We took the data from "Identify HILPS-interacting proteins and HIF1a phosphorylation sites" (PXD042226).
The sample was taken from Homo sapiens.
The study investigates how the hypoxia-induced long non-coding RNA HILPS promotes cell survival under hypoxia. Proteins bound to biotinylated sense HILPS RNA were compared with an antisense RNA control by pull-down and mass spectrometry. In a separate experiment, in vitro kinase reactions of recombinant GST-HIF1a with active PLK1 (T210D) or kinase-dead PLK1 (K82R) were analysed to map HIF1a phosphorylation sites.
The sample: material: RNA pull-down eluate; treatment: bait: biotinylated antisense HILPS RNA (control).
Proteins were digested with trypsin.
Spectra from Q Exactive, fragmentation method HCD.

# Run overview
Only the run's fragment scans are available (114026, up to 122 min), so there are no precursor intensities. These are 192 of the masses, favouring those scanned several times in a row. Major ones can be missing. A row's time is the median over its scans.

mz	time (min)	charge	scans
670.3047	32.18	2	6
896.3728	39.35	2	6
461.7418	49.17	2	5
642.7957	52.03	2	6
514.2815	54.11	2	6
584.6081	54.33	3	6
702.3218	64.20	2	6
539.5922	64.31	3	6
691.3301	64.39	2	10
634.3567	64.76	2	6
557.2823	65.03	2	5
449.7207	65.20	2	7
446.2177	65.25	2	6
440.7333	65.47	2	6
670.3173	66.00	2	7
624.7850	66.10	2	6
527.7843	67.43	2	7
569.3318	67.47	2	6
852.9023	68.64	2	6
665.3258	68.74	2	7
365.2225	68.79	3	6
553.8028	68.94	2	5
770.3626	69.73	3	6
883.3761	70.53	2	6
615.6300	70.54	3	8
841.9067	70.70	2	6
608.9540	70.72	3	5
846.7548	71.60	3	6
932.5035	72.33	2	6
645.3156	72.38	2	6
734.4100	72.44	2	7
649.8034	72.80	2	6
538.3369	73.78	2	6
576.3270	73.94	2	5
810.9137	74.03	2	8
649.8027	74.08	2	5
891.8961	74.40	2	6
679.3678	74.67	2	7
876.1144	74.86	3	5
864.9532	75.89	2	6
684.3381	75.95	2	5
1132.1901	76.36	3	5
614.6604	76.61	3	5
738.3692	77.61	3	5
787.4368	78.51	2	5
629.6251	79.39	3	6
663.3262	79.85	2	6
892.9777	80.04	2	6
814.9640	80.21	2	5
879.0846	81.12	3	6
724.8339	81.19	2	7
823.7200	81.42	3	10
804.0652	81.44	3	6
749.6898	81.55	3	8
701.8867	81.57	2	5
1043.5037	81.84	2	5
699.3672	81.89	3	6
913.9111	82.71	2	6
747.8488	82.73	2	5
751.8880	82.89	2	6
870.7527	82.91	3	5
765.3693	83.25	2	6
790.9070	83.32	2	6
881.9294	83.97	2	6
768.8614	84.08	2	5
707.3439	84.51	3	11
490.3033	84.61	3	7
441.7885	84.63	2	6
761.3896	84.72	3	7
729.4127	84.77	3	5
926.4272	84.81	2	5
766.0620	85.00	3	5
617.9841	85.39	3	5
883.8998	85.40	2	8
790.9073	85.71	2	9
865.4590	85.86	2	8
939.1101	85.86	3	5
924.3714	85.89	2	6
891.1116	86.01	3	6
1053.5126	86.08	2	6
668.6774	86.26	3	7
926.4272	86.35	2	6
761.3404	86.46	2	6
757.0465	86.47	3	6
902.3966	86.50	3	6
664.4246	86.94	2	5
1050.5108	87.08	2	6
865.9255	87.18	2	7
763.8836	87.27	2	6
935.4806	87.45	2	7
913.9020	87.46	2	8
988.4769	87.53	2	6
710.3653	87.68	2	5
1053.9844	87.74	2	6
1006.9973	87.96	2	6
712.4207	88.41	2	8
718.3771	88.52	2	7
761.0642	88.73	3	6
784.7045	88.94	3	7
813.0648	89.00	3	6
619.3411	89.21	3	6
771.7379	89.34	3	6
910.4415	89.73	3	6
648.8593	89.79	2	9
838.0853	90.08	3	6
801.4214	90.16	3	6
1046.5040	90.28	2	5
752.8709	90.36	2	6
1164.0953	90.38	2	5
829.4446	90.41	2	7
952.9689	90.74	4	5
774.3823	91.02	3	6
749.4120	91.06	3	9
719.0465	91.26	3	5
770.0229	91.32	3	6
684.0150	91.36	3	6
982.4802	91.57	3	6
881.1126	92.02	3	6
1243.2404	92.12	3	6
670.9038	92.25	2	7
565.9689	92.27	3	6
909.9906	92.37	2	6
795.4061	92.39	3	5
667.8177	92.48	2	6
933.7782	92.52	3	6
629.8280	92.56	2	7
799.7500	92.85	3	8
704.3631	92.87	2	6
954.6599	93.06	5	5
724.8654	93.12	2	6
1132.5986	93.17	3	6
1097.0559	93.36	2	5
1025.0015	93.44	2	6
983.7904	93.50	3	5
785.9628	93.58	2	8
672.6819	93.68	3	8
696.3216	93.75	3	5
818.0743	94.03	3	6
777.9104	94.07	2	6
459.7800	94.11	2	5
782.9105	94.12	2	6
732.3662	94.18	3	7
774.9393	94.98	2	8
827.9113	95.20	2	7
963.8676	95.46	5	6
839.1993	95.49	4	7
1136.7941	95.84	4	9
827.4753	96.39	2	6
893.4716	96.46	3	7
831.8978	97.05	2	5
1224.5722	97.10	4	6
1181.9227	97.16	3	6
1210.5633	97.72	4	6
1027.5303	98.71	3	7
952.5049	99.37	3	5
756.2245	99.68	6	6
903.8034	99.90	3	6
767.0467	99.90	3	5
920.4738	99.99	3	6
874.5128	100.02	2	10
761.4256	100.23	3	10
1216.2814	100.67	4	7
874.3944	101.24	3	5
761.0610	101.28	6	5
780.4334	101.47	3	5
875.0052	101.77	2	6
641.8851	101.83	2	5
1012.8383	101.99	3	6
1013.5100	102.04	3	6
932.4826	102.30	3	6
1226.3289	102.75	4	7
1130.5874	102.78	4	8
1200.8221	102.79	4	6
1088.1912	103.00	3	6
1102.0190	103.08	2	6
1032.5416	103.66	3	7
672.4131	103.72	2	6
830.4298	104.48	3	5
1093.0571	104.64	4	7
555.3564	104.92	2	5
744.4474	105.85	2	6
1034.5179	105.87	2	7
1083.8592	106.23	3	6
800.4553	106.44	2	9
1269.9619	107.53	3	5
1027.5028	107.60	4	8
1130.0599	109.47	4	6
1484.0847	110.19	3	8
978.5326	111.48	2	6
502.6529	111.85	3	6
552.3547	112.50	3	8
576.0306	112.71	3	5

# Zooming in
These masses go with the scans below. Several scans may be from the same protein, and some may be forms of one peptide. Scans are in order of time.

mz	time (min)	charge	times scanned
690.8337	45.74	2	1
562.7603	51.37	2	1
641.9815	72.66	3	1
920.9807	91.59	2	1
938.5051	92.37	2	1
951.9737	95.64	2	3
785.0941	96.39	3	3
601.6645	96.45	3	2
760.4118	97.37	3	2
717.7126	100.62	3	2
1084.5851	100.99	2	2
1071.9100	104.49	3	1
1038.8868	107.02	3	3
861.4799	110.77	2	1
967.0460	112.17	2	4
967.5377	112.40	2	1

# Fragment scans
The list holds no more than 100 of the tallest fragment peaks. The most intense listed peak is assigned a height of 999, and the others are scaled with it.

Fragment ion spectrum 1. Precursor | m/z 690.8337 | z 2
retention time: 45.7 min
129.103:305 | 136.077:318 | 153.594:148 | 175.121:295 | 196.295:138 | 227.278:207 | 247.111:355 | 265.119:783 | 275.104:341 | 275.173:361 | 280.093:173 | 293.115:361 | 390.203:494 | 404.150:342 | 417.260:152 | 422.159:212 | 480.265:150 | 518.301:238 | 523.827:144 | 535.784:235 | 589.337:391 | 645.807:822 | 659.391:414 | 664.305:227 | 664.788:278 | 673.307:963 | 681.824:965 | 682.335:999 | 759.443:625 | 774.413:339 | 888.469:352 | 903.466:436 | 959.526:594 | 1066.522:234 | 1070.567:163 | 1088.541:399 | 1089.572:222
Peak assignments: 275.173 is y3, 390.203 is y4, 518.301 is y5, 589.337 is y6, 759.443 is y8, 888.469 is y9, 959.526 is y10, 480.265 is y10 2+, 293.115 is b2, 422.159 is b3, 129.103 is y1-H2O, 1070.567 is y11-H2O, 535.784 is y11-H2O 2+, 275.104 is b2-H2O, 404.150 is b3-H2O, 265.119 is a2, 681.824 is p-H2O 2+, 682.335 is p-NH3 2+, 136.077 is imm. Y
Top candidate: EYEAEGIAKDGAK 0.90

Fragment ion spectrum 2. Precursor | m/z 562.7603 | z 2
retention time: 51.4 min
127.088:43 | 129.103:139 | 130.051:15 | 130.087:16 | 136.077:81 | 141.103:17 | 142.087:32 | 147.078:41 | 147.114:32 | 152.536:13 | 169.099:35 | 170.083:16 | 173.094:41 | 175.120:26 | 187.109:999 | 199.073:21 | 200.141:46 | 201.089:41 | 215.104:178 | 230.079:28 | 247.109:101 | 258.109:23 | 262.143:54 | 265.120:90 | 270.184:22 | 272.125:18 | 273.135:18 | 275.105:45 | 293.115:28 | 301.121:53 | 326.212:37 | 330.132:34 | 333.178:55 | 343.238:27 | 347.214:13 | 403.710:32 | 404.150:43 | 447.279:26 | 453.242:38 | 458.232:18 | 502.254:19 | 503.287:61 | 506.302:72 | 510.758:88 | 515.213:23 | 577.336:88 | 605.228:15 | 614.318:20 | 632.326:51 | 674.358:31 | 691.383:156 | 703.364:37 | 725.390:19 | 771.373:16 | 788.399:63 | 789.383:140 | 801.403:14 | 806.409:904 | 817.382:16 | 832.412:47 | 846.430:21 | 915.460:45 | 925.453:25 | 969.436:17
Relative to scan 1, this peptide measures about 256.15 Da lighter. The peaks in common include scan 1's b2. Shifted by that mass: scan 1's y8 to 503.287 (y5 here), y9 to 632.326 (y6 here), y10 to 703.364 (y7 here).
Peak assignments: 262.143 is y2, 333.178 is y3, 503.287 is y5, 632.326 is y6, 703.364 is y7, 832.412 is y8, 293.115 is b2, 614.318 is y6-H2O, 275.105 is b2-H2O, 404.150 is b3-H2O, 265.120 is a2, 136.077 is imm. Y
Top candidate: EYEAEGIAKD 0.90

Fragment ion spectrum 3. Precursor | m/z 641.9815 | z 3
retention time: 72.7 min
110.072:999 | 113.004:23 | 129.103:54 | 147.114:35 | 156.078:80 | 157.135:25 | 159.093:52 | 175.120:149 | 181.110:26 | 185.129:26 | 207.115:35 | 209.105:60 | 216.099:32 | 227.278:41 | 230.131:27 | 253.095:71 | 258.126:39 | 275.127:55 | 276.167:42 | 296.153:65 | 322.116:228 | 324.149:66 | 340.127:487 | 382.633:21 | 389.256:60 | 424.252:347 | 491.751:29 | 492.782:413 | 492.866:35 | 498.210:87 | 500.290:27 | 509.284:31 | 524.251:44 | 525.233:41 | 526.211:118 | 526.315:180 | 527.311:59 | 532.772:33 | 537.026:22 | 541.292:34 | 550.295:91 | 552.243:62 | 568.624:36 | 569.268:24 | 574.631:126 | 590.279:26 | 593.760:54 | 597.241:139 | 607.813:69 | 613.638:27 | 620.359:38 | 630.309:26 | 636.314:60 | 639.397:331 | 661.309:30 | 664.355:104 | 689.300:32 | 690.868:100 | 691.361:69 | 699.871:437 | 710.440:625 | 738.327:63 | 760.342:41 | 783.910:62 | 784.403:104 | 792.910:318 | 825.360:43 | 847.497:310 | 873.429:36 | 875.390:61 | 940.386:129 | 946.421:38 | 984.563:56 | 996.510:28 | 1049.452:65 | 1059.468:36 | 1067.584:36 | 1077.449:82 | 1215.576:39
Peak assignments: 175.120 is y1, 276.167 is y2, 389.256 is y3, 526.315 is y4, 639.397 is y5, 710.440 is y6, 847.497 is y7, 424.252 is y7 2+, 984.563 is y8, 492.782 is y8 2+, 550.295 is y9 2+, 607.813 is y10 2+, 664.355 is y11 2+, 699.871 is y12 2+, 792.910 is y13 2+, 574.631 is y14 3+, 340.127 is b3, 526.211 is b4, 597.241 is b5, 825.360 is b7, 940.386 is b8, 1077.449 is b9, 509.284 is y4-NH3, 541.292 is y9-H2O 2+, 690.868 is y12-H2O 2+, 691.361 is y12-NH3 2+, 783.910 is y13-H2O 2+, 784.403 is y13-NH3 2+, 322.116 is b3-H2O, 498.210 is a4, 1049.452 is a9, 636.314 is p-NH3 3+, 157.135 is internal AL-CO, 181.110 is internal HA-CO, 185.129 is internal AL, 209.105 is internal HA, 230.131 is internal WA-CO, 253.095 is internal DH, 258.126 is internal WA, 275.127 is internal HH, 296.153 is internal HW-CO, 324.149 is internal HW, 110.072 is imm. H, 159.093 is imm. W
Top candidate: SDHWALDDHHALHLTR 0.99

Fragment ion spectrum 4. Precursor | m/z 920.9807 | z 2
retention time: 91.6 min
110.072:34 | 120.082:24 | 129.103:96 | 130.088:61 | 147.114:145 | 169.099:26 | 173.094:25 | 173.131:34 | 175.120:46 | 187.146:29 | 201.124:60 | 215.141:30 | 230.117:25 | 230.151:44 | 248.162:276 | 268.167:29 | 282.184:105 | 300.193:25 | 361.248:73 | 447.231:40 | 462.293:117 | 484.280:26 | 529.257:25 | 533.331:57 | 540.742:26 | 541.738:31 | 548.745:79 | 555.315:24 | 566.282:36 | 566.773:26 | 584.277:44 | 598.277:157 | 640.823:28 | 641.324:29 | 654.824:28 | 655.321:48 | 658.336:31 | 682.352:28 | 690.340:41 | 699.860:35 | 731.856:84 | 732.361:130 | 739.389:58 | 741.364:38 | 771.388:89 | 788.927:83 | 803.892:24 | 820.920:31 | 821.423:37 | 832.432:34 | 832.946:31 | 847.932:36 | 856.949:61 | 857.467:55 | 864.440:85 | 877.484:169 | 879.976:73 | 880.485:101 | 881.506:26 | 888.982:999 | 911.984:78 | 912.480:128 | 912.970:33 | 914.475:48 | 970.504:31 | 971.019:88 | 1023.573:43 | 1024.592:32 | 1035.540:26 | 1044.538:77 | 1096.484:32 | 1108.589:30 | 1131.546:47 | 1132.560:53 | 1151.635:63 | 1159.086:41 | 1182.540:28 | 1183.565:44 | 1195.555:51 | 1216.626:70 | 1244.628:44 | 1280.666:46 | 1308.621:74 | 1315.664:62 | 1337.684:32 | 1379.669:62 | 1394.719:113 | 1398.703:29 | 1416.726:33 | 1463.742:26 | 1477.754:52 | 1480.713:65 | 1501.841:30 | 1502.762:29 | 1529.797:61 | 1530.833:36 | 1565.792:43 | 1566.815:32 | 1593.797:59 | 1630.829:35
Peak assignments: -
Top candidate: unknown

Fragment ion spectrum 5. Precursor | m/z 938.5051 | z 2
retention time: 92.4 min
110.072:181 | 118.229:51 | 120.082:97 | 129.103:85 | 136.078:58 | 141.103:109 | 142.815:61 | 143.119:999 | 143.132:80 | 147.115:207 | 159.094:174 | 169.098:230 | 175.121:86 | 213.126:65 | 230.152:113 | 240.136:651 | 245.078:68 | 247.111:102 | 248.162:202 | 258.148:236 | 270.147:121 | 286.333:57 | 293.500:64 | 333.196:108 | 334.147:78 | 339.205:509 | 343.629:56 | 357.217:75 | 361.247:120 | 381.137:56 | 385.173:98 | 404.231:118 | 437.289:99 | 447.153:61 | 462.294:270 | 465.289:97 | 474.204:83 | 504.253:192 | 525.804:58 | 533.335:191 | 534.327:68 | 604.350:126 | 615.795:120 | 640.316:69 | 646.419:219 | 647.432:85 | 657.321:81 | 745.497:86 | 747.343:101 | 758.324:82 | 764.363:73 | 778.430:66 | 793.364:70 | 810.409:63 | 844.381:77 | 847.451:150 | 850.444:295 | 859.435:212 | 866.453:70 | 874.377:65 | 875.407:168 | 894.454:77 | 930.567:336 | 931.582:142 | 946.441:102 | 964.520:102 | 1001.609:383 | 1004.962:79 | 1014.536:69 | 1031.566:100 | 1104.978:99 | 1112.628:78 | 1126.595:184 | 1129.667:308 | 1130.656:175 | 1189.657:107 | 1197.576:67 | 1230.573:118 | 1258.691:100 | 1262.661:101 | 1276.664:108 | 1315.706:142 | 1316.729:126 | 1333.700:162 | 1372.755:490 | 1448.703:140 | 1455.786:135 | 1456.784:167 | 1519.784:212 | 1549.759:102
Peak assignments: 147.115 is y1, 248.162 is y2, 361.247 is y3, 462.294 is y4, 533.335 is y5, 646.419 is y6, 745.497 is y7, 930.567 is y9, 1001.609 is y10, 1129.667 is y11, 1258.691 is y12, 1372.755 is y14, 1519.784 is y15, 258.148 is b2, 357.217 is b3, 504.253 is b4, 747.343 is b7, 875.407 is b8, 946.441 is b9, 1230.573 is b12, 129.103 is y1-H2O, 1112.628 is y11-NH3, 1455.786 is y15-CH4SO, 240.136 is b2-H2O, 339.205 is b3-H2O, 143.119 is a1, 230.152 is a2, 247.111 is internal VM(+15.99), 334.147 is internal SVM(+15.99), 1456.784 is y15-CH4SO iso1
Top candidate: (+57.02)-ISVM(+15.99)GGEQAANVLATITK 0.70

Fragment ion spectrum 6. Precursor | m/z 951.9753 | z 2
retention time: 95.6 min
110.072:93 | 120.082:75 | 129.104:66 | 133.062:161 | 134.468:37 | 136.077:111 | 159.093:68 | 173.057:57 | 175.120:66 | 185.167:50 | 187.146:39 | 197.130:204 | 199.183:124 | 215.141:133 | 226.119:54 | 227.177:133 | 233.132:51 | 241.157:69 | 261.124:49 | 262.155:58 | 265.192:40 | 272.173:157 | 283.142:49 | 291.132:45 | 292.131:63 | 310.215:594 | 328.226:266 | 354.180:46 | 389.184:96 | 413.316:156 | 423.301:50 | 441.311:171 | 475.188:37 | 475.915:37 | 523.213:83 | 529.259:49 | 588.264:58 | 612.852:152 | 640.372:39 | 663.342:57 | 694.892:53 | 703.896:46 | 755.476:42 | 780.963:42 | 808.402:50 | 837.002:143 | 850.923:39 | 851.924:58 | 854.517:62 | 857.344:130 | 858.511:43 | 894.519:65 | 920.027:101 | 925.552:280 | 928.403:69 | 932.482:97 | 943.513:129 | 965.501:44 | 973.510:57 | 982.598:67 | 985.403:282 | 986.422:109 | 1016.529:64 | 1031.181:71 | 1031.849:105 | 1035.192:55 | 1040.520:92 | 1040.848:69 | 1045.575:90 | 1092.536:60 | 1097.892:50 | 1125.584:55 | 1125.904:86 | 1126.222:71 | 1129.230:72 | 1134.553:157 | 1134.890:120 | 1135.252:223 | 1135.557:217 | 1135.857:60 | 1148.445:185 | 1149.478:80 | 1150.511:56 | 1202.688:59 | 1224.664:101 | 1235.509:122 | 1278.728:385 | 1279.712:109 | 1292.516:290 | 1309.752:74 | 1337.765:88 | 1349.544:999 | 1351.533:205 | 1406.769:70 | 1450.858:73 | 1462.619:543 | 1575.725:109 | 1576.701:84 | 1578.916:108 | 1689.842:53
Peak assignments: 175.120 is y1, 523.213 is y5, 857.344 is y8, 985.403 is y10, 1235.509 is y12, 1292.516 is y13, 1349.544 is y14, 1462.619 is y15, 1575.725 is y16, 215.141 is b2, 328.226 is b3, 441.311 is b4, 755.476 is b8, 197.130 is b2-H2O, 310.215 is b3-H2O, 423.301 is b4-H2O, 187.146 is a2, 413.316 is a4, 292.131 is internal YGA, 136.077 is imm. Y
Top candidate: ITLIIGGSYGAGNYGMCGR 0.90

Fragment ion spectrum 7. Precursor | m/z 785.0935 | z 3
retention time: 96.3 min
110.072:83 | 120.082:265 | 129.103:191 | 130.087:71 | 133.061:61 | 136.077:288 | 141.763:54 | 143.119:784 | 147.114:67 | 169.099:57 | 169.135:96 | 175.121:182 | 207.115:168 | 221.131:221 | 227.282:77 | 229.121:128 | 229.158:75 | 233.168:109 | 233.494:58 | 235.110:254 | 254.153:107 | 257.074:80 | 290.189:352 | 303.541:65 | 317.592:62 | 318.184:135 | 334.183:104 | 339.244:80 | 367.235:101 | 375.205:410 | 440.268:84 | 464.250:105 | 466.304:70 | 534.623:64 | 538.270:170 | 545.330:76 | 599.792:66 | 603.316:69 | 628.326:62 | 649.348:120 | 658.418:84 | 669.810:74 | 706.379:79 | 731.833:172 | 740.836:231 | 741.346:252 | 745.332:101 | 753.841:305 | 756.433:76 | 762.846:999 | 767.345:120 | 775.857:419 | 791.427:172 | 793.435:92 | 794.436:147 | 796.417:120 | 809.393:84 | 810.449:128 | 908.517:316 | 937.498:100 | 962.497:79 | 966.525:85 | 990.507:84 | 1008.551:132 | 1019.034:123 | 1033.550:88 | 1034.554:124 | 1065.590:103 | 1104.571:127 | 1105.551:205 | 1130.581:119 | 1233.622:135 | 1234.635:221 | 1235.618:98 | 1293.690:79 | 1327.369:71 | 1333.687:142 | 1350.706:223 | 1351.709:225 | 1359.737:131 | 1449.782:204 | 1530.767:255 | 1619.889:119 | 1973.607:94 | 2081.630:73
Peak assignments: 147.114 is y1, 649.348 is y6, 796.417 is y7, 1065.590 is y10, 1293.690 is y12, 1350.706 is y13, 1449.782 is y14, 1619.889 is y16, 810.449 is y16 2+, 908.517 is y18 2+, 318.184 is b2, 375.205 is b3, 538.270 is b4, 791.427 is b7, 129.103 is y1-H2O, 130.087 is y1-NH3, 1333.687 is y13-NH3, 143.119 is a1, 290.189 is a2, 254.153 is internal PVG, 367.235 is internal PVGI, 466.304 is internal PVGIV, 120.082 is imm. F, 136.077 is imm. Y, 1351.709 is y13 iso1
Top candidate: (+57.02)-IFGYPVGIVGNNGVLFSESAKK 0.70

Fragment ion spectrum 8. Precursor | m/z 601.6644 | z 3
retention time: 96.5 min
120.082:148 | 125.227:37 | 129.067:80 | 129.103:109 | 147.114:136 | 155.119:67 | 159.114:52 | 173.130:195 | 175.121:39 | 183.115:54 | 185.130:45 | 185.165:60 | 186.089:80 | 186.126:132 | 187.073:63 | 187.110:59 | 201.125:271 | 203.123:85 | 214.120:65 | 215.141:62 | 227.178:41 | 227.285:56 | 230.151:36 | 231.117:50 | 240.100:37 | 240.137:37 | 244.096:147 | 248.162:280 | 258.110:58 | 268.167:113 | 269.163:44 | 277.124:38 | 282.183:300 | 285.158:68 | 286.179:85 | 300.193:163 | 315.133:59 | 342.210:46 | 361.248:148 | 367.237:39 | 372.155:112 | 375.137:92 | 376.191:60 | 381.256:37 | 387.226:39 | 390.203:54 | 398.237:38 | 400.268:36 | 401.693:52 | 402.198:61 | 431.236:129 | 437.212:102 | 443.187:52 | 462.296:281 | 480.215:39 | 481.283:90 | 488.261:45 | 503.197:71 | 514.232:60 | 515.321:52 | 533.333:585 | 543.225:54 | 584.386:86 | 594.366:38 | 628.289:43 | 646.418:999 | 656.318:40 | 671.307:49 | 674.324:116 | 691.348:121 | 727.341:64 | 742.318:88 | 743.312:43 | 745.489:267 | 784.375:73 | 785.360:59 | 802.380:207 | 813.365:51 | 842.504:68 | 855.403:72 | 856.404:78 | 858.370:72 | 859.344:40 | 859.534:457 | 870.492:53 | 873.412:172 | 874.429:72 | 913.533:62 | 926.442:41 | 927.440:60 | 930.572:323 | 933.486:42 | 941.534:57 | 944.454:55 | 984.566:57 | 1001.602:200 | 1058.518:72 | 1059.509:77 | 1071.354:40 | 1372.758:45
Peak assignments: 147.114 is y1, 248.162 is y2, 361.248 is y3, 462.296 is y4, 533.333 is y5, 646.418 is y6, 745.489 is y7, 859.534 is y8, 930.572 is y9, 1001.602 is y10, 1372.758 is y14, 201.125 is b2, 300.193 is b3, 431.236 is b4, 488.261 is b5, 674.324 is b7, 802.380 is b8, 873.412 is b9, 944.454 is b10, 1058.518 is b11, 129.103 is y1-H2O, 230.151 is y2-H2O, 515.321 is y5-H2O, 842.504 is y8-NH3, 913.533 is y9-NH3, 984.566 is y10-NH3, 183.115 is b2-H2O, 282.183 is b3-H2O, 656.318 is b7-H2O, 784.375 is b8-H2O, 785.360 is b8-NH3, 855.403 is b9-H2O, 856.404 is b9-NH3, 926.442 is b10-H2O, 927.440 is b10-NH3, 173.130 is a2, 159.114 is internal SV-CO, 185.130 is internal LA, 186.089 is internal AN, 186.126 is internal NV-CO, 187.073 is internal GE, 187.110 is internal SV, 203.123 is internal VM-CO, 214.120 is internal NV, 215.141 is internal TI, 231.117 is internal VM, 240.100 is internal EQ-H2O, 244.096 is internal GGE, 258.110 is internal EQ, 268.167 is internal LAT-H2O, 285.158 is internal ANV, 286.179 is internal LAT, 315.133 is internal GEQ, 372.155 is internal GGEQ, 375.137 is internal MGGE, 387.226 is internal ATIT
Top candidate: ISVMGGEQAANVLATITK 0.99

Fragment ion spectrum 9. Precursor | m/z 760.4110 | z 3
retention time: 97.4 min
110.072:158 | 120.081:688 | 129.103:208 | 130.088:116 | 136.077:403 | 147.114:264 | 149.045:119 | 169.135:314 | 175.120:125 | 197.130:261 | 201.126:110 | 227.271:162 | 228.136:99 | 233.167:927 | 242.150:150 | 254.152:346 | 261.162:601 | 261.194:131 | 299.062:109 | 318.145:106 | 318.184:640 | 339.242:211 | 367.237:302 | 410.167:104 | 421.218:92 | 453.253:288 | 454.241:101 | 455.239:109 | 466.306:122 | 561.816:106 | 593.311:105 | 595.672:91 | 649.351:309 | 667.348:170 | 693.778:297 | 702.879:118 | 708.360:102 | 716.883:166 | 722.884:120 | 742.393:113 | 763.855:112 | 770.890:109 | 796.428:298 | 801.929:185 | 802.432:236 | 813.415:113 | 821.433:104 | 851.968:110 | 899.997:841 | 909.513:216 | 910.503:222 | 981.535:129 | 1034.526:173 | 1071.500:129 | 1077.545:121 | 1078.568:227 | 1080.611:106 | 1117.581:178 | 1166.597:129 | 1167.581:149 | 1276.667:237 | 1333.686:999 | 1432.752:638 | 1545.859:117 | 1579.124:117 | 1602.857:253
Peak assignments: 147.114 is y1, 649.351 is y6, 796.428 is y7, 909.513 is y8, 1276.667 is y12, 1333.686 is y13, 667.348 is y13 2+, 1432.752 is y14, 716.883 is y14 2+, 1545.859 is y15, 1602.857 is y16, 801.929 is y16 2+, 899.997 is y18 2+, 981.535 is y19 2+, 261.162 is b2, 318.184 is b3, 129.103 is y1-H2O, 130.088 is y1-NH3, 708.360 is y14-NH3 2+, 233.167 is a2, 169.135 is internal PV-CO, 197.130 is internal PV, 254.152 is internal PVG, 318.145 is internal GYP, 367.237 is internal PVGI, 466.306 is internal PVGIV, 120.081 is imm. F, 136.077 is imm. Y, 802.432 is y16 2+ iso1
Top candidate: IFGYPVGIVGN(-17.03)NGVLFSESAKK 0.35; else IFGYPVGIVGNN(-17.03)GVLFSESAKK 0.35

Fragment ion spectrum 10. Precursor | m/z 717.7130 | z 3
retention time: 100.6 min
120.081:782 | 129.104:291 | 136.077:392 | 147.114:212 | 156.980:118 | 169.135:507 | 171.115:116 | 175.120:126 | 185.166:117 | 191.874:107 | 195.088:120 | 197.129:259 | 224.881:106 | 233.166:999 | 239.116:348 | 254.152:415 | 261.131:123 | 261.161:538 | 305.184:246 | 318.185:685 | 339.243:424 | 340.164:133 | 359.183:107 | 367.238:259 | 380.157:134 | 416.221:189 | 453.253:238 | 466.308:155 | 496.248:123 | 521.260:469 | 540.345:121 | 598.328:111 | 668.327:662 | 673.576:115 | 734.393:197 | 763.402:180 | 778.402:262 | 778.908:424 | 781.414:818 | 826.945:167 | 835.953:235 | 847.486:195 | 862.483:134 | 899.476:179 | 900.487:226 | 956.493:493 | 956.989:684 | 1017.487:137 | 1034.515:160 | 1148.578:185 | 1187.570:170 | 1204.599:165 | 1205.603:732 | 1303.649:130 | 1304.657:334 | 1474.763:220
Peak assignments: 147.114 is y1, 305.184 is y3, 521.260 is y5, 261.131 is y5 2+, 668.327 is y6, 781.414 is y7, 1034.515 is y10, 1148.578 is y11, 1205.603 is y12, 1304.657 is y13, 1474.763 is y15, 835.953 is y17 2+, 261.161 is b2, 318.185 is b3, 734.393 is b7, 847.486 is b8, 129.104 is y1-H2O, 416.221 is y4-H2O, 763.402 is y7-H2O, 862.483 is y8-H2O, 1017.487 is y10-NH3, 1187.570 is y12-H2O, 778.402 is y16-H2O 2+, 778.908 is y16-NH3 2+, 826.945 is y17-H2O 2+, 233.166 is a2, 169.135 is internal PV-CO, 171.115 is internal GI, 197.129 is internal PV, 254.152 is internal PVG, 367.238 is internal PVGI, 466.308 is internal PVGIV, 120.081 is imm. F, 136.077 is imm. Y
Top candidate: IFGYPVGIVGNN(-17.03)GVLFSESAK 0.60; else IFGYPVGIVGN(-17.03)NGVLFSESAK 0.10

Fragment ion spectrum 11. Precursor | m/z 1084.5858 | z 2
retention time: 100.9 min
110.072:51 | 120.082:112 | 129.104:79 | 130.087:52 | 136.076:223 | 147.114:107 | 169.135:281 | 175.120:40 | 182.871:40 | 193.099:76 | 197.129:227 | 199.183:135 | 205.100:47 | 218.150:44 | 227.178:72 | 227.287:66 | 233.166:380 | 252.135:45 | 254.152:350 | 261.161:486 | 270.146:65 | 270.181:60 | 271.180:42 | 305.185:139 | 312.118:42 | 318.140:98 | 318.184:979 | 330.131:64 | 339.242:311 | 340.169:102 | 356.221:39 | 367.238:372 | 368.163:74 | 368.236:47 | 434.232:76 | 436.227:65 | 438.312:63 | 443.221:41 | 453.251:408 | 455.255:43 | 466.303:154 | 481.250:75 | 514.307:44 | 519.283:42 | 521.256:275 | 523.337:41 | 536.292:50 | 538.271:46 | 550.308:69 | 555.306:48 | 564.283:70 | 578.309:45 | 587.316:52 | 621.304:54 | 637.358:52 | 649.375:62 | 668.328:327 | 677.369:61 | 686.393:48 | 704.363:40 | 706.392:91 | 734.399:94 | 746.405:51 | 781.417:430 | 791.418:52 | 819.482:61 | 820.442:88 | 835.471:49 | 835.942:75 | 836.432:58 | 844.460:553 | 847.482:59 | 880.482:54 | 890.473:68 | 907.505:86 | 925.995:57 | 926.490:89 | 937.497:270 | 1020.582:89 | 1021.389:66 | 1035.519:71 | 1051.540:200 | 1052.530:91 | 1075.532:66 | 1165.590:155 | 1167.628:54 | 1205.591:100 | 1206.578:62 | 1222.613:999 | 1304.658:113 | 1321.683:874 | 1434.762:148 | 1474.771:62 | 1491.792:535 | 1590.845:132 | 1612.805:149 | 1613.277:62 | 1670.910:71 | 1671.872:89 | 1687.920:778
Peak assignments: 147.114 is y1, 218.150 is y2, 305.185 is y3, 434.232 is y4, 521.256 is y5, 668.328 is y6, 781.417 is y7, 880.482 is y8, 937.497 is y9, 1051.540 is y10, 1165.590 is y11, 1222.613 is y12, 1321.683 is y13, 1434.762 is y14, 1491.792 is y15, 746.405 is y15 2+, 1590.845 is y16, 1687.920 is y17, 844.460 is y17 2+, 925.995 is y18 2+, 261.161 is b2, 318.184 is b3, 481.250 is b4, 578.309 is b5, 677.369 is b6, 734.399 is b7, 847.482 is b8, 129.104 is y1-H2O, 130.087 is y1-NH3, 1205.591 is y12-NH3, 1304.658 is y13-NH3, 1474.771 is y15-NH3, 1670.910 is y17-NH3, 835.942 is y17-NH3 2+, 233.166 is a2, 453.251 is a4, 550.308 is a5, 649.375 is a6, 706.392 is a7, 819.482 is a8, 169.135 is internal PV-CO, 197.129 is internal PV, 205.100 is internal FG, 254.152 is internal PVG, 270.181 is internal VGI, 367.238 is internal PVGI, 368.163 is internal FGY, 466.303 is internal PVGIV, 120.082 is imm. F, 136.076 is imm. Y, 926.490 is y18 2+ iso1
Top candidate: IFGYPVGIVGNNGVLFSESAK 0.90

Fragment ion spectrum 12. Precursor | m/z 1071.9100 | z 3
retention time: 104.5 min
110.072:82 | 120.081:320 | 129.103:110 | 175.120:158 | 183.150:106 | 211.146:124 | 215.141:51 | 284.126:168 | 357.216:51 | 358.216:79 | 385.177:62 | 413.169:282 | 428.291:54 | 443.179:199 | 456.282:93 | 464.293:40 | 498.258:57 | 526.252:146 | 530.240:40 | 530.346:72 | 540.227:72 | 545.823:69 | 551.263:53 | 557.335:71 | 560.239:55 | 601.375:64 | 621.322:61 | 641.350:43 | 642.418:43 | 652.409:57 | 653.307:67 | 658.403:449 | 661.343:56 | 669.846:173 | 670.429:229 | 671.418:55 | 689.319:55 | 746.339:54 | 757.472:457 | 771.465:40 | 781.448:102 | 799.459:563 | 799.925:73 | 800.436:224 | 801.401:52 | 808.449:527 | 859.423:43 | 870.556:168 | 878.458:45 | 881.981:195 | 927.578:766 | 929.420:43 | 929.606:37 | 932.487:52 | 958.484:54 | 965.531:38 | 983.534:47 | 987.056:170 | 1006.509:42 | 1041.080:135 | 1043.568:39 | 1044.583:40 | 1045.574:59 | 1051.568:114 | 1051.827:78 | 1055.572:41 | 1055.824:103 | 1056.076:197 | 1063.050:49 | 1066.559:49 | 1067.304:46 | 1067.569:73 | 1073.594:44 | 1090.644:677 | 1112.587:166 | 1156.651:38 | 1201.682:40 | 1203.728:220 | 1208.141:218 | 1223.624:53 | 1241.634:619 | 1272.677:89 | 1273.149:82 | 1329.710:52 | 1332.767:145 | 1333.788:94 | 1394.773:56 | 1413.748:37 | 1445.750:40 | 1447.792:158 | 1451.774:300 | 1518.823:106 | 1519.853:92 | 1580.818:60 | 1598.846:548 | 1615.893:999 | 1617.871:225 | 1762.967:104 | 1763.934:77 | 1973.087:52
Peak assignments: 175.120 is y1, 530.346 is y4, 601.375 is y5, 658.403 is y6, 757.472 is y7, 870.556 is y8, 927.578 is y9, 464.293 is y9 2+, 1090.644 is y10, 545.823 is y10 2+, 1203.728 is y11, 1332.767 is y12, 1447.792 is y13, 1518.823 is y14, 1615.893 is y15, 808.449 is y15 2+, 1762.967 is y16, 881.981 is y16 2+, 1973.087 is y18, 987.056 is y18 2+, 1051.568 is y19 2+, 1208.141 is y22 2+, 1272.677 is y23 2+, 357.216 is b3, 456.282 is b4, 557.335 is b5, 799.459 is b7, 983.534 is b9, 1112.587 is b10, 1241.634 is b11, 621.322 is b11 2+, 669.846 is b12 2+, 1451.774 is b13, 1598.846 is b14, 799.925 is b14 2+, 652.409 is b6-H2O, 781.448 is b7-H2O, 965.531 is b9-H2O, 1223.624 is b11-H2O, 661.343 is b12-NH3 2+, 1580.818 is b14-H2O, 932.487 is b17-H2O 2+, 428.291 is a4, 771.465 is a7, 183.150 is internal PL-CO, 211.146 is internal PL, 215.141 is internal TI, 284.126 is internal PAD, 358.216 is internal PLF, 413.169 is internal PADE, 443.179 is internal EPSE, 526.252 is internal PADEL, 689.319 is internal PADELY, 120.081 is imm. F
Top candidate: KLDVTIEPSEEPLFPADELYGIVGANLKR 0.99

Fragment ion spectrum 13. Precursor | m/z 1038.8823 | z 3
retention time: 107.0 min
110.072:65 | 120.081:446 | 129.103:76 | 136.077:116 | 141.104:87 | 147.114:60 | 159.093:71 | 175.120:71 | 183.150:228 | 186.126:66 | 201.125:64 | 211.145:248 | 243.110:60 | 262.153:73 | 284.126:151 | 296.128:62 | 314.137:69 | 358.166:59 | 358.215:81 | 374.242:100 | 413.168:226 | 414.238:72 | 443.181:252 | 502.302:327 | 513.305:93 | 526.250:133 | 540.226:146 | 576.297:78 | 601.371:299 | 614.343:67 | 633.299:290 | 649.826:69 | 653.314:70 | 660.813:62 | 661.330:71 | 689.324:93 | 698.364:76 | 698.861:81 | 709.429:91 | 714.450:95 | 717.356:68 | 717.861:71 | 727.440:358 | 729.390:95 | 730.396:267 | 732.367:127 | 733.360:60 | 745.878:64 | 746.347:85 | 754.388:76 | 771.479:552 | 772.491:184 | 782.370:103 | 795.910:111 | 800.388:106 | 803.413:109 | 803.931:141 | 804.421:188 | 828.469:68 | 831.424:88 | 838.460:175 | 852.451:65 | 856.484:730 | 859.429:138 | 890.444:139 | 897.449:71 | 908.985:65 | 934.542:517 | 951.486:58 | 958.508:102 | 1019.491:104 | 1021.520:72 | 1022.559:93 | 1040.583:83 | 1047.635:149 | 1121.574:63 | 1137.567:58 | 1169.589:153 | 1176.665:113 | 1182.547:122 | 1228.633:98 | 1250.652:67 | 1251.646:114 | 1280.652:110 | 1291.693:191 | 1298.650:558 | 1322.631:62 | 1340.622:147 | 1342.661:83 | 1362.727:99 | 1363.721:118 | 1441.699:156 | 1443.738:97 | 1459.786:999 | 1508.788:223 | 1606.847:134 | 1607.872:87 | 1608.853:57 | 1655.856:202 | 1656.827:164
Peak assignments: 147.114 is y1, 374.242 is y3, 502.302 is y5, 601.371 is y6, 714.450 is y7, 771.479 is y8, 934.542 is y9, 1047.635 is y10, 1176.665 is y11, 1291.693 is y12, 1362.727 is y13, 1459.786 is y14, 730.396 is y14 2+, 1606.847 is y15, 803.931 is y15 2+, 908.985 is y17 2+, 186.126 is b1, 414.238 is b3, 513.305 is b4, 614.343 is b5, 727.440 is b6, 856.484 is b7, 1040.583 is b9, 1169.589 is b10, 1298.650 is b11, 649.826 is b11 2+, 698.364 is b12 2+, 1508.788 is b13, 1655.856 is b14, 129.103 is y1-H2O, 1121.574 is y21-NH3 2+, 141.104 is b2-H2O 2+, 709.429 is b6-H2O, 838.460 is b7-H2O, 1022.559 is b9-H2O, 576.297 is b10-H2O 2+, 1280.652 is b11-H2O, 183.150 is internal PL-CO, 201.125 is internal VT, 211.145 is internal PL, 243.110 is internal GAN, 284.126 is internal PAD, 296.128 is internal EPS-H2O, 314.137 is internal EPS, 358.166 is internal DEL, 358.215 is internal PLF, 413.168 is internal PADE, 443.181 is internal EPSE, 526.250 is internal PADEL, 653.314 is internal PSEEPL, 120.081 is imm. F, 136.077 is imm. Y, 698.861 is b12 2+ iso1, 1363.721 is y13 iso1
Top candidate: (+57.02)-KLDVTIEPSEEPLFPADELYGIVGANLK 0.40; else K(+57.02)LDVTIEPSEEPLFPADELYGIVGANLK 0.30; else KLD(+57.02)VTIEPSEEPLFPADELYGIVGANLK 0.20

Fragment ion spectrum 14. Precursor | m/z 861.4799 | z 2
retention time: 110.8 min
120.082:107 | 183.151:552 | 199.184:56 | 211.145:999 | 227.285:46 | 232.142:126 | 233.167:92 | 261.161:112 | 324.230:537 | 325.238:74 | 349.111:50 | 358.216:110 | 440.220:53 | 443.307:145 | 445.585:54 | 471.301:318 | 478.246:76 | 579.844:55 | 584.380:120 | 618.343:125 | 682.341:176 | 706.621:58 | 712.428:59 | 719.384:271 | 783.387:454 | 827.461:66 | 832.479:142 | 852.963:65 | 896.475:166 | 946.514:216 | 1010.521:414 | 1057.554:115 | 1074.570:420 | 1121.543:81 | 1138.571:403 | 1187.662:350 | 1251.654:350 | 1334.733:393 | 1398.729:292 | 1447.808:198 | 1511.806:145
Peak assignments: 232.142 is y2, 478.246 is y4, 682.341 is y6, 783.387 is y7, 896.475 is y8, 1010.521 is y9, 1138.571 is y10, 1251.654 is y11, 1398.729 is y12, 1511.806 is y13, 211.145 is b2, 324.230 is b3, 471.301 is b4, 584.380 is b5, 618.343 is y6-CH4SO, 719.384 is y7-CH4SO, 832.479 is y8-CH4SO, 440.220 is y8-NH3 2+, 946.514 is y9-CH4SO, 1074.570 is y10-CH4SO, 1121.543 is y10-NH3, 1187.662 is y11-CH4SO, 1334.733 is y12-CH4SO, 1447.808 is y13-CH4SO, 183.151 is a2, 443.307 is a4, 852.963 is p-NH3 2+, 233.167 is internal LF-CO, 261.161 is internal LF, 120.082 is imm. F
Top candidate: PLLFLQNITGFM(+15.99)VGR 0.99

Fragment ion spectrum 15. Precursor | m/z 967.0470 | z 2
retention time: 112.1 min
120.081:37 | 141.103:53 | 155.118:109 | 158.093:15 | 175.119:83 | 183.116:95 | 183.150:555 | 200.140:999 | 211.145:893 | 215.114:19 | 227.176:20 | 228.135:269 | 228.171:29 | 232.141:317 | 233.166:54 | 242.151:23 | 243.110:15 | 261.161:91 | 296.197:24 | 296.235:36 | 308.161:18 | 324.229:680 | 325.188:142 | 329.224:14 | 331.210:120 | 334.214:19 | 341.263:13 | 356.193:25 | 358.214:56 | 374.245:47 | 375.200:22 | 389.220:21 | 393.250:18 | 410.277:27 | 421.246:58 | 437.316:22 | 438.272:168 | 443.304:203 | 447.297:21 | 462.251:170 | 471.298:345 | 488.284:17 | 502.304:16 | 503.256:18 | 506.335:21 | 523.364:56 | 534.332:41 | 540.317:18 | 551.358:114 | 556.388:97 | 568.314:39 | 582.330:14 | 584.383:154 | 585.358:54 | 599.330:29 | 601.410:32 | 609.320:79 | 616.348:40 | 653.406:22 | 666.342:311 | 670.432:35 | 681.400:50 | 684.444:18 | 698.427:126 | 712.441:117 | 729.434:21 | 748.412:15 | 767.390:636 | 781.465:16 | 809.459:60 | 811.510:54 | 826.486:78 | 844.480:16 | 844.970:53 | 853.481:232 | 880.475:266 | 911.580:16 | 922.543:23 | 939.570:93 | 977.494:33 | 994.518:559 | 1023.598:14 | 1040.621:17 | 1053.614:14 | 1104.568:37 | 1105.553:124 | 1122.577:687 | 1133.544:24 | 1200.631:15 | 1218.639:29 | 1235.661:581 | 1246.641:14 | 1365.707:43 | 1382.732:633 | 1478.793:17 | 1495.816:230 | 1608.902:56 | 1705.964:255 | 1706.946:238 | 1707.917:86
Peak assignments: 175.119 is y1, 232.141 is y2, 331.210 is y3, 462.251 is y4, 609.320 is y5, 666.342 is y6, 767.390 is y7, 880.475 is y8, 994.518 is y9, 1122.577 is y10, 1235.661 is y11, 1382.732 is y12, 1495.816 is y13, 748.412 is y13 2+, 1608.902 is y14, 1705.964 is y15, 853.481 is y15 2+, 228.135 is b2, 325.188 is b3, 438.272 is b4, 551.358 is b5, 698.427 is b6, 811.510 is b7, 939.570 is b8, 1053.614 is b9, 158.093 is y1-NH3, 215.114 is y2-NH3, 977.494 is y9-NH3, 1104.568 is y10-H2O, 1105.553 is y10-NH3, 1218.639 is y11-NH3, 1365.707 is y12-NH3, 1478.793 is y13-NH3, 844.480 is y15-H2O 2+, 844.970 is y15-NH3 2+, 308.161 is b3-NH3, 421.246 is b4-NH3, 534.332 is b5-NH3, 681.400 is b6-NH3, 922.543 is b8-NH3, 200.140 is a2, 410.277 is a4, 523.364 is a5, 670.432 is a6, 911.580 is a8, 183.150 is internal IP-CO, 211.145 is internal IP, 227.176 is internal LL, 233.166 is internal LF-CO, 242.151 is internal LQ, 243.110 is internal QN, 261.161 is internal LF, 324.229 is internal IPL, 356.193 is internal LQN, 374.245 is internal LLF, 389.220 is internal FLQ, 437.316 is internal IPLL, 471.298 is internal PLLF, 502.304 is internal LFLQ, 584.383 is internal PLLFL, 712.441 is internal PLLFLQ, 120.081 is imm. F
Top candidate: NIPLLFLQNITGFMVGR 0.99

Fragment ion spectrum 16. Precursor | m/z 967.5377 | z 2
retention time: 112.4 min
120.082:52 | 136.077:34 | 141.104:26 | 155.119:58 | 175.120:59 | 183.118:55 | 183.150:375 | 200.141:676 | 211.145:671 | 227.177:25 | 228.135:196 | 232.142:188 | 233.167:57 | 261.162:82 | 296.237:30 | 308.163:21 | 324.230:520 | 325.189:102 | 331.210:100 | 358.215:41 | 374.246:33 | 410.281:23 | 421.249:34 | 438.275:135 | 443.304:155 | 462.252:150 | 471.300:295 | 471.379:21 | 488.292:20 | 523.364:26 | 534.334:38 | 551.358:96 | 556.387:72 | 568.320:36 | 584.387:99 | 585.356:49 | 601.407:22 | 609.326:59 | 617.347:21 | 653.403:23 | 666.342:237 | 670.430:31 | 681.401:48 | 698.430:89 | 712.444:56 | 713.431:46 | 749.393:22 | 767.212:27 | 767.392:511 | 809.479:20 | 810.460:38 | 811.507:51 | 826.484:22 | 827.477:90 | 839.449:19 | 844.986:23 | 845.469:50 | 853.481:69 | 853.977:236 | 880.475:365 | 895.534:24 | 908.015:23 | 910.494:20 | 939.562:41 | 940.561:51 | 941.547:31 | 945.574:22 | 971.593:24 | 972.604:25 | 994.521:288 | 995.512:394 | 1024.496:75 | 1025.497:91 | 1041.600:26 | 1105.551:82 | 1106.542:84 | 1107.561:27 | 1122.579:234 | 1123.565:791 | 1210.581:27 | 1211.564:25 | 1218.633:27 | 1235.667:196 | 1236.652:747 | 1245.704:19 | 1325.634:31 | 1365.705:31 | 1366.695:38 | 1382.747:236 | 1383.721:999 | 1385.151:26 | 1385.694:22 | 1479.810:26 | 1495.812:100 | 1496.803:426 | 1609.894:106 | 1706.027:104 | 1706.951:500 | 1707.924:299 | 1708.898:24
Relative to scan 15, this peptide measures about 0.98 Da heavier. Shared peaks include that scan's y2, y3, y4, y5, y6, y7, y8 and y9. Shifted by that mass: scan 15's b8 to 940.561, y10 to 1123.565, y11 to 1236.652, y12 to 1383.721, y13 to 1496.803.
Peak assignments: 175.120 is y1, 232.142 is y2, 331.210 is y3, 462.252 is y4, 609.326 is y5, 666.342 is y6, 767.392 is y7, 880.475 is y8, 994.521 is y9, 1123.565 is y10, 1236.652 is y11, 1383.721 is y12, 1496.803 is y13, 1609.894 is y14, 1706.951 is y15, 853.977 is y15 2+, 228.135 is b2, 325.189 is b3, 438.275 is b4, 551.358 is b5, 698.430 is b6, 811.507 is b7, 940.561 is b8, 1105.551 is y10-H2O, 1106.542 is y10-NH3, 1218.633 is y11-H2O, 1365.705 is y12-H2O, 1366.695 is y12-NH3, 845.469 is y15-NH3 2+, 308.163 is b3-NH3, 421.249 is b4-NH3, 534.334 is b5-NH3, 681.401 is b6-NH3, 200.141 is a2, 410.281 is a4, 523.364 is a5, 670.430 is a6, 183.150 is internal IP-CO, 211.145 is internal IP, 227.177 is internal LL, 233.167 is internal LF-CO, 261.162 is internal LF, 324.230 is internal IPL, 374.246 is internal LLF, 471.300 is internal PLLF, 584.387 is internal PLLFL, 713.431 is internal PLLFLQ(+0.98), 120.082 is imm. F
Top candidate: NIPLLFLQ(+0.98)NITGFMVGR 0.55; else NIPLLFLQN(+0.98)ITGFMVGR 0.40

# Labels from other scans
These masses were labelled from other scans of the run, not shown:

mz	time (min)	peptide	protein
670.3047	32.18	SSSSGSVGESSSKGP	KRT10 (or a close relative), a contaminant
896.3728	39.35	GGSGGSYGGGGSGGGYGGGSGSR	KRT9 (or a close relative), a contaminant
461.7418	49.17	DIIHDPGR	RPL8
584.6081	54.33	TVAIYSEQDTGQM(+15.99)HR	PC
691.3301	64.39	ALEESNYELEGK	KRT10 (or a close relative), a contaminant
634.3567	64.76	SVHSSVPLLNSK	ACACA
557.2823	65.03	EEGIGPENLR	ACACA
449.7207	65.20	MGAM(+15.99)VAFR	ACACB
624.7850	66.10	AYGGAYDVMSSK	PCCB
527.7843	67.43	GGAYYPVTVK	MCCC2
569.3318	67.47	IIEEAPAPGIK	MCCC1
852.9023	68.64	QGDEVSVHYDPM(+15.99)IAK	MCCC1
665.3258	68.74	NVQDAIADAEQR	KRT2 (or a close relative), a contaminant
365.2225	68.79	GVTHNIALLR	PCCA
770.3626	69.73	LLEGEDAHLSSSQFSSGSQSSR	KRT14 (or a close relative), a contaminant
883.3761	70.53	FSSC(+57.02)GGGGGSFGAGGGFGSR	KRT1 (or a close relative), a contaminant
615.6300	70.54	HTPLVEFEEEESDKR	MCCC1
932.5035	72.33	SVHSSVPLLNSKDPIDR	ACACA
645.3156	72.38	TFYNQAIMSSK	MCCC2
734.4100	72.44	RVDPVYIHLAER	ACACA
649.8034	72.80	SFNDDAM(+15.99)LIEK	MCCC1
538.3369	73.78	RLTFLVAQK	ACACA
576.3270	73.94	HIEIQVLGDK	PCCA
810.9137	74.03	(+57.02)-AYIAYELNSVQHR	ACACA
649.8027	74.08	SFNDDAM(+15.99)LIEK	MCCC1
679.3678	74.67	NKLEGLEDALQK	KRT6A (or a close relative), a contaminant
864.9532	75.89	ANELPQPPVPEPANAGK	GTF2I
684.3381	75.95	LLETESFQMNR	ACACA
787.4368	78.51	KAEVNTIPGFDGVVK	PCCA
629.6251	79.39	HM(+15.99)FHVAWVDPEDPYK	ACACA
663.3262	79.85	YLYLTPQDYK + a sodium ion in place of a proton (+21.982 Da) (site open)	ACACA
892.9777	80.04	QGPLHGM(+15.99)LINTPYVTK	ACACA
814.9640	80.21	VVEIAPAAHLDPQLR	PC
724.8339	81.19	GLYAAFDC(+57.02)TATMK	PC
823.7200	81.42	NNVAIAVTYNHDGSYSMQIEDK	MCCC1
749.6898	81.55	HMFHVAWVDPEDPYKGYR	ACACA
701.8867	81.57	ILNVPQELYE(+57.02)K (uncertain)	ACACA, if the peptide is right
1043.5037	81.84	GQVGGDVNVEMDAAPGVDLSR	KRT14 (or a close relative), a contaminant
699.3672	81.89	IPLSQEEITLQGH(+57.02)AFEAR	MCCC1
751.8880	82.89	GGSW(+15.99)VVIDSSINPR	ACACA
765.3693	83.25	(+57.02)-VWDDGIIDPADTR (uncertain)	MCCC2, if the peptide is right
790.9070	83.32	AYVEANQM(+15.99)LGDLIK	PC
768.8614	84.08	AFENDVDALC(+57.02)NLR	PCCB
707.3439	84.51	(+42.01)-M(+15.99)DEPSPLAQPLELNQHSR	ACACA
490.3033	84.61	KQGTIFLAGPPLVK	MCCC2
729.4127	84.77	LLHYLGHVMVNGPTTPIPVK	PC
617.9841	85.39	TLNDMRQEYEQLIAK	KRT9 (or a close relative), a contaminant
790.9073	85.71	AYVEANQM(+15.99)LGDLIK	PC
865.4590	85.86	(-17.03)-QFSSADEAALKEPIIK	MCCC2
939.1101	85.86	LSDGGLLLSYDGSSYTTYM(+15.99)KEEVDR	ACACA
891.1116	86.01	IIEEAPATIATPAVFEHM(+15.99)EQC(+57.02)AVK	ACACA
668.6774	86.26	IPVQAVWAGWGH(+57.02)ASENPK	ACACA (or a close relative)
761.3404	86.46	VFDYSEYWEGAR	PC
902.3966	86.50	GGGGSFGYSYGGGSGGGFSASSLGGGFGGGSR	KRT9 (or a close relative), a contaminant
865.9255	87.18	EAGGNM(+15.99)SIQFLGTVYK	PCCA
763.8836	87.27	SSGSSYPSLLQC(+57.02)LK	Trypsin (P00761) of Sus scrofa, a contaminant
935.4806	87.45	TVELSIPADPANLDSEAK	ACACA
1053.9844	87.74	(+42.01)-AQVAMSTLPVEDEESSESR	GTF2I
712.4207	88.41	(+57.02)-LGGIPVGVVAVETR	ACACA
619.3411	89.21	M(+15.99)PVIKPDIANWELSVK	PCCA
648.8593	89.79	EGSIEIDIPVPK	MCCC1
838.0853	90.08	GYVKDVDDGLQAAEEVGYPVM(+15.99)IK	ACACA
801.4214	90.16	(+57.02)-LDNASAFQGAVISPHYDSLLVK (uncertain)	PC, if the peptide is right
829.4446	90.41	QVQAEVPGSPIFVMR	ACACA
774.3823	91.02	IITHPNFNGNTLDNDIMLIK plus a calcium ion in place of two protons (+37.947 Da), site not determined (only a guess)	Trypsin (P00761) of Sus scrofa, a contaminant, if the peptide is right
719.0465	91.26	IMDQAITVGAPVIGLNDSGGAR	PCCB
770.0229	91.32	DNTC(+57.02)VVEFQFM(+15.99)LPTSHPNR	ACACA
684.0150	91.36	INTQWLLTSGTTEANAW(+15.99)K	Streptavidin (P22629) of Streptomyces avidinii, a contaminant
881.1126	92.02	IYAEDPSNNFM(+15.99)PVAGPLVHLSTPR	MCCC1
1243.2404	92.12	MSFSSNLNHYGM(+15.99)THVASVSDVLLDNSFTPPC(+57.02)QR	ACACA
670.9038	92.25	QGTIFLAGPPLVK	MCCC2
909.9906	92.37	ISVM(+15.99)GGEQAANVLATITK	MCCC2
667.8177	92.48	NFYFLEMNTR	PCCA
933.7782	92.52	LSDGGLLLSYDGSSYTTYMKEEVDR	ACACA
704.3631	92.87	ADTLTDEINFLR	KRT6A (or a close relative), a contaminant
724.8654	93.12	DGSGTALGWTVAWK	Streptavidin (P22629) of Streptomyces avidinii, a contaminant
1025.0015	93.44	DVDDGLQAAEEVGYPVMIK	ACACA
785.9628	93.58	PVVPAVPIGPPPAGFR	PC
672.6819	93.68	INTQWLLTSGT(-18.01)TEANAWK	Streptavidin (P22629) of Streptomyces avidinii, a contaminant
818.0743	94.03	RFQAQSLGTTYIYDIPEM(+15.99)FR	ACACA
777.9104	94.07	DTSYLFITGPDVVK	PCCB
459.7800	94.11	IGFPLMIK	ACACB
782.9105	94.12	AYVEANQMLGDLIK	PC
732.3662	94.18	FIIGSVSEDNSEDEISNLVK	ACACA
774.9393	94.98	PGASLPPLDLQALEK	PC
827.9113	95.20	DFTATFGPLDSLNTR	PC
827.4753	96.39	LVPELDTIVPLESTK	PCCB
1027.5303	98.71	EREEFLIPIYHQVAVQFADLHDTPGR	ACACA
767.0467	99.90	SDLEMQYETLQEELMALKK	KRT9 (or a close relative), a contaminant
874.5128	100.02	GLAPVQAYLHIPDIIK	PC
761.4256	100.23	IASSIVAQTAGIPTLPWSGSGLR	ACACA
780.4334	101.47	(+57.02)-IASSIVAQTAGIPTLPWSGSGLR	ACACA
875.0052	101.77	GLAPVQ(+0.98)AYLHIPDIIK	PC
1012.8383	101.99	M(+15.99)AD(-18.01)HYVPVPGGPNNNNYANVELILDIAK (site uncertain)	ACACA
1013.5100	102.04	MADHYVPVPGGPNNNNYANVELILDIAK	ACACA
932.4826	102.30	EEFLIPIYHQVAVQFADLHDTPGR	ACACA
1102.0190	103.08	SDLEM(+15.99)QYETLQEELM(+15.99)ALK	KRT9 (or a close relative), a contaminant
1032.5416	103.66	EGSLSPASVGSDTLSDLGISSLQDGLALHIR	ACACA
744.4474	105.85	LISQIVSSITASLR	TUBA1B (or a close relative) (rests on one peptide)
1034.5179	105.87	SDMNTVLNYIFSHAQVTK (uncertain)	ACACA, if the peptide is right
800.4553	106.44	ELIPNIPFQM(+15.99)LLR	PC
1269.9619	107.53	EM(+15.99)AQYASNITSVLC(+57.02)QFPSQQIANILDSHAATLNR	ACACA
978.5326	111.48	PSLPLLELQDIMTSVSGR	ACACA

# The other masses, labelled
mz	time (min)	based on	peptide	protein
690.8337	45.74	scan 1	EYEAEGIAKDGAK	MCCC2
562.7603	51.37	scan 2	EYEAEGIAKD	MCCC2
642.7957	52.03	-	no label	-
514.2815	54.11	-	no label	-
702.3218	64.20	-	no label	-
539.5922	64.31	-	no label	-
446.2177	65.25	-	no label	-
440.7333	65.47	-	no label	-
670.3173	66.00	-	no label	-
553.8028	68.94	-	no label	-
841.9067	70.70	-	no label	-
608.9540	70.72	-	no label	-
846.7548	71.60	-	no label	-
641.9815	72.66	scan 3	SDHWALDDHHALHLTR	MCCC2
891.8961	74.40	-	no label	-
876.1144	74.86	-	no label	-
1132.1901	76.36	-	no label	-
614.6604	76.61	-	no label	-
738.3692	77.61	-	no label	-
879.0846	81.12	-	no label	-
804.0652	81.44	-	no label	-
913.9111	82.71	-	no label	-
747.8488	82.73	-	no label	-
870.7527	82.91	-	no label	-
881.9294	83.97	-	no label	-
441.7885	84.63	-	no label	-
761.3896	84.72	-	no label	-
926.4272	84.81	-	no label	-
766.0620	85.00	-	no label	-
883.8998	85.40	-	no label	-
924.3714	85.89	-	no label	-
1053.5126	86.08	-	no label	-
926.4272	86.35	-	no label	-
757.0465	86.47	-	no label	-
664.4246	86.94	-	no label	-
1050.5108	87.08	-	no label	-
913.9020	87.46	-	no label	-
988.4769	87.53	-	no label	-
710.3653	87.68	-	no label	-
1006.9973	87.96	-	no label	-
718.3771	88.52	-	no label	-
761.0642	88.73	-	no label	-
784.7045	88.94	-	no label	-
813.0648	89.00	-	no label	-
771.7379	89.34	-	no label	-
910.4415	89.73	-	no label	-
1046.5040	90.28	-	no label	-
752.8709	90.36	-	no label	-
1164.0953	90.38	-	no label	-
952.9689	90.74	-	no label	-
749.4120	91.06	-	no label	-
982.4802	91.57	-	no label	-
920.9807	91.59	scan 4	no label	-
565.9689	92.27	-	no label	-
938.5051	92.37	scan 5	(+57.02)-ISVM(+15.99)GGEQAANVLATITK (uncertain)	MCCC2, if the peptide is right
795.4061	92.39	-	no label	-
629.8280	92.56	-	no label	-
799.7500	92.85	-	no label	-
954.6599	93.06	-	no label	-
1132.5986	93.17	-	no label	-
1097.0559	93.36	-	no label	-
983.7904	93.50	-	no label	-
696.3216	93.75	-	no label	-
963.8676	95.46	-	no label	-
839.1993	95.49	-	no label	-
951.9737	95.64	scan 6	ITLIIGGSYGAGNYGMCGR	MCCC2
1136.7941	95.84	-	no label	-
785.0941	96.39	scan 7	(+57.02)-IFGYPVGIVGNNGVLFSESAKK (uncertain)	MCCC2, if the peptide is right
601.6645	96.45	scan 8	ISVMGGEQAANVLATITK	MCCC2
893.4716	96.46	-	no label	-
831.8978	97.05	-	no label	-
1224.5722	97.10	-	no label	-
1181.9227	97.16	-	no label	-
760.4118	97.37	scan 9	IFGYPVGIVGN(-17.03)NGVLFSESAKK (only a guess)	MCCC2, if the peptide is right
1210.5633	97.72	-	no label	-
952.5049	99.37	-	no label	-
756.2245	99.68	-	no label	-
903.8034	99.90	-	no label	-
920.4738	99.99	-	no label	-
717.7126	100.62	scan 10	IFGYPVGIVGNN(-17.03)GVLFSESAK (uncertain)	MCCC2, if the peptide is right
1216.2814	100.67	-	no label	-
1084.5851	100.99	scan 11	IFGYPVGIVGNNGVLFSESAK	MCCC2
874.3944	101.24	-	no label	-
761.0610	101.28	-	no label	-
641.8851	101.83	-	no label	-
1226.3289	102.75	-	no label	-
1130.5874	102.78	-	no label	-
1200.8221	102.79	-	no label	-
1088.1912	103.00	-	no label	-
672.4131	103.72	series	likely a PEG-type polymer or detergent, in a series 44.026 Da apart in neutral mass	-
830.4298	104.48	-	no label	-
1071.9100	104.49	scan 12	KLDVTIEPSEEPLFPADELYGIVGANLKR	MCCC2
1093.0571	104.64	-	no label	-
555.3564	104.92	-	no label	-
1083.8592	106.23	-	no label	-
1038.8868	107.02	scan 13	(+57.02)-KLDVTIEPSEEPLFPADELYGIVGANLK (site uncertain)	MCCC2
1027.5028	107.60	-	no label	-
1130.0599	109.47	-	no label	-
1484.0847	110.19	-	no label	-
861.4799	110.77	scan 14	PLLFLQNITGFM(+15.99)VGR	MCCC2
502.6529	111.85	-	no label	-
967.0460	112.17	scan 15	NIPLLFLQNITGFMVGR	MCCC2
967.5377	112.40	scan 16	NIPLLFLQ(+0.98)NITGFMVGR (site uncertain)	MCCC2
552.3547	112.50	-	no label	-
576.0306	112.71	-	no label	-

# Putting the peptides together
- Scans 1, 2, 3, 6, 8, 11, 12, 13, 14, 15 and 16: 10 peptides of Methylcrotonoyl-CoA carboxylase beta chain, mitochondrial (MCCC2, Q9HCC0). These scans cover residues 273-288, 299-327, 362-382, 395-424, 437-455 and 470-487 of its 563 residues. Scans 5, 7, 9 and 10 may belong here too.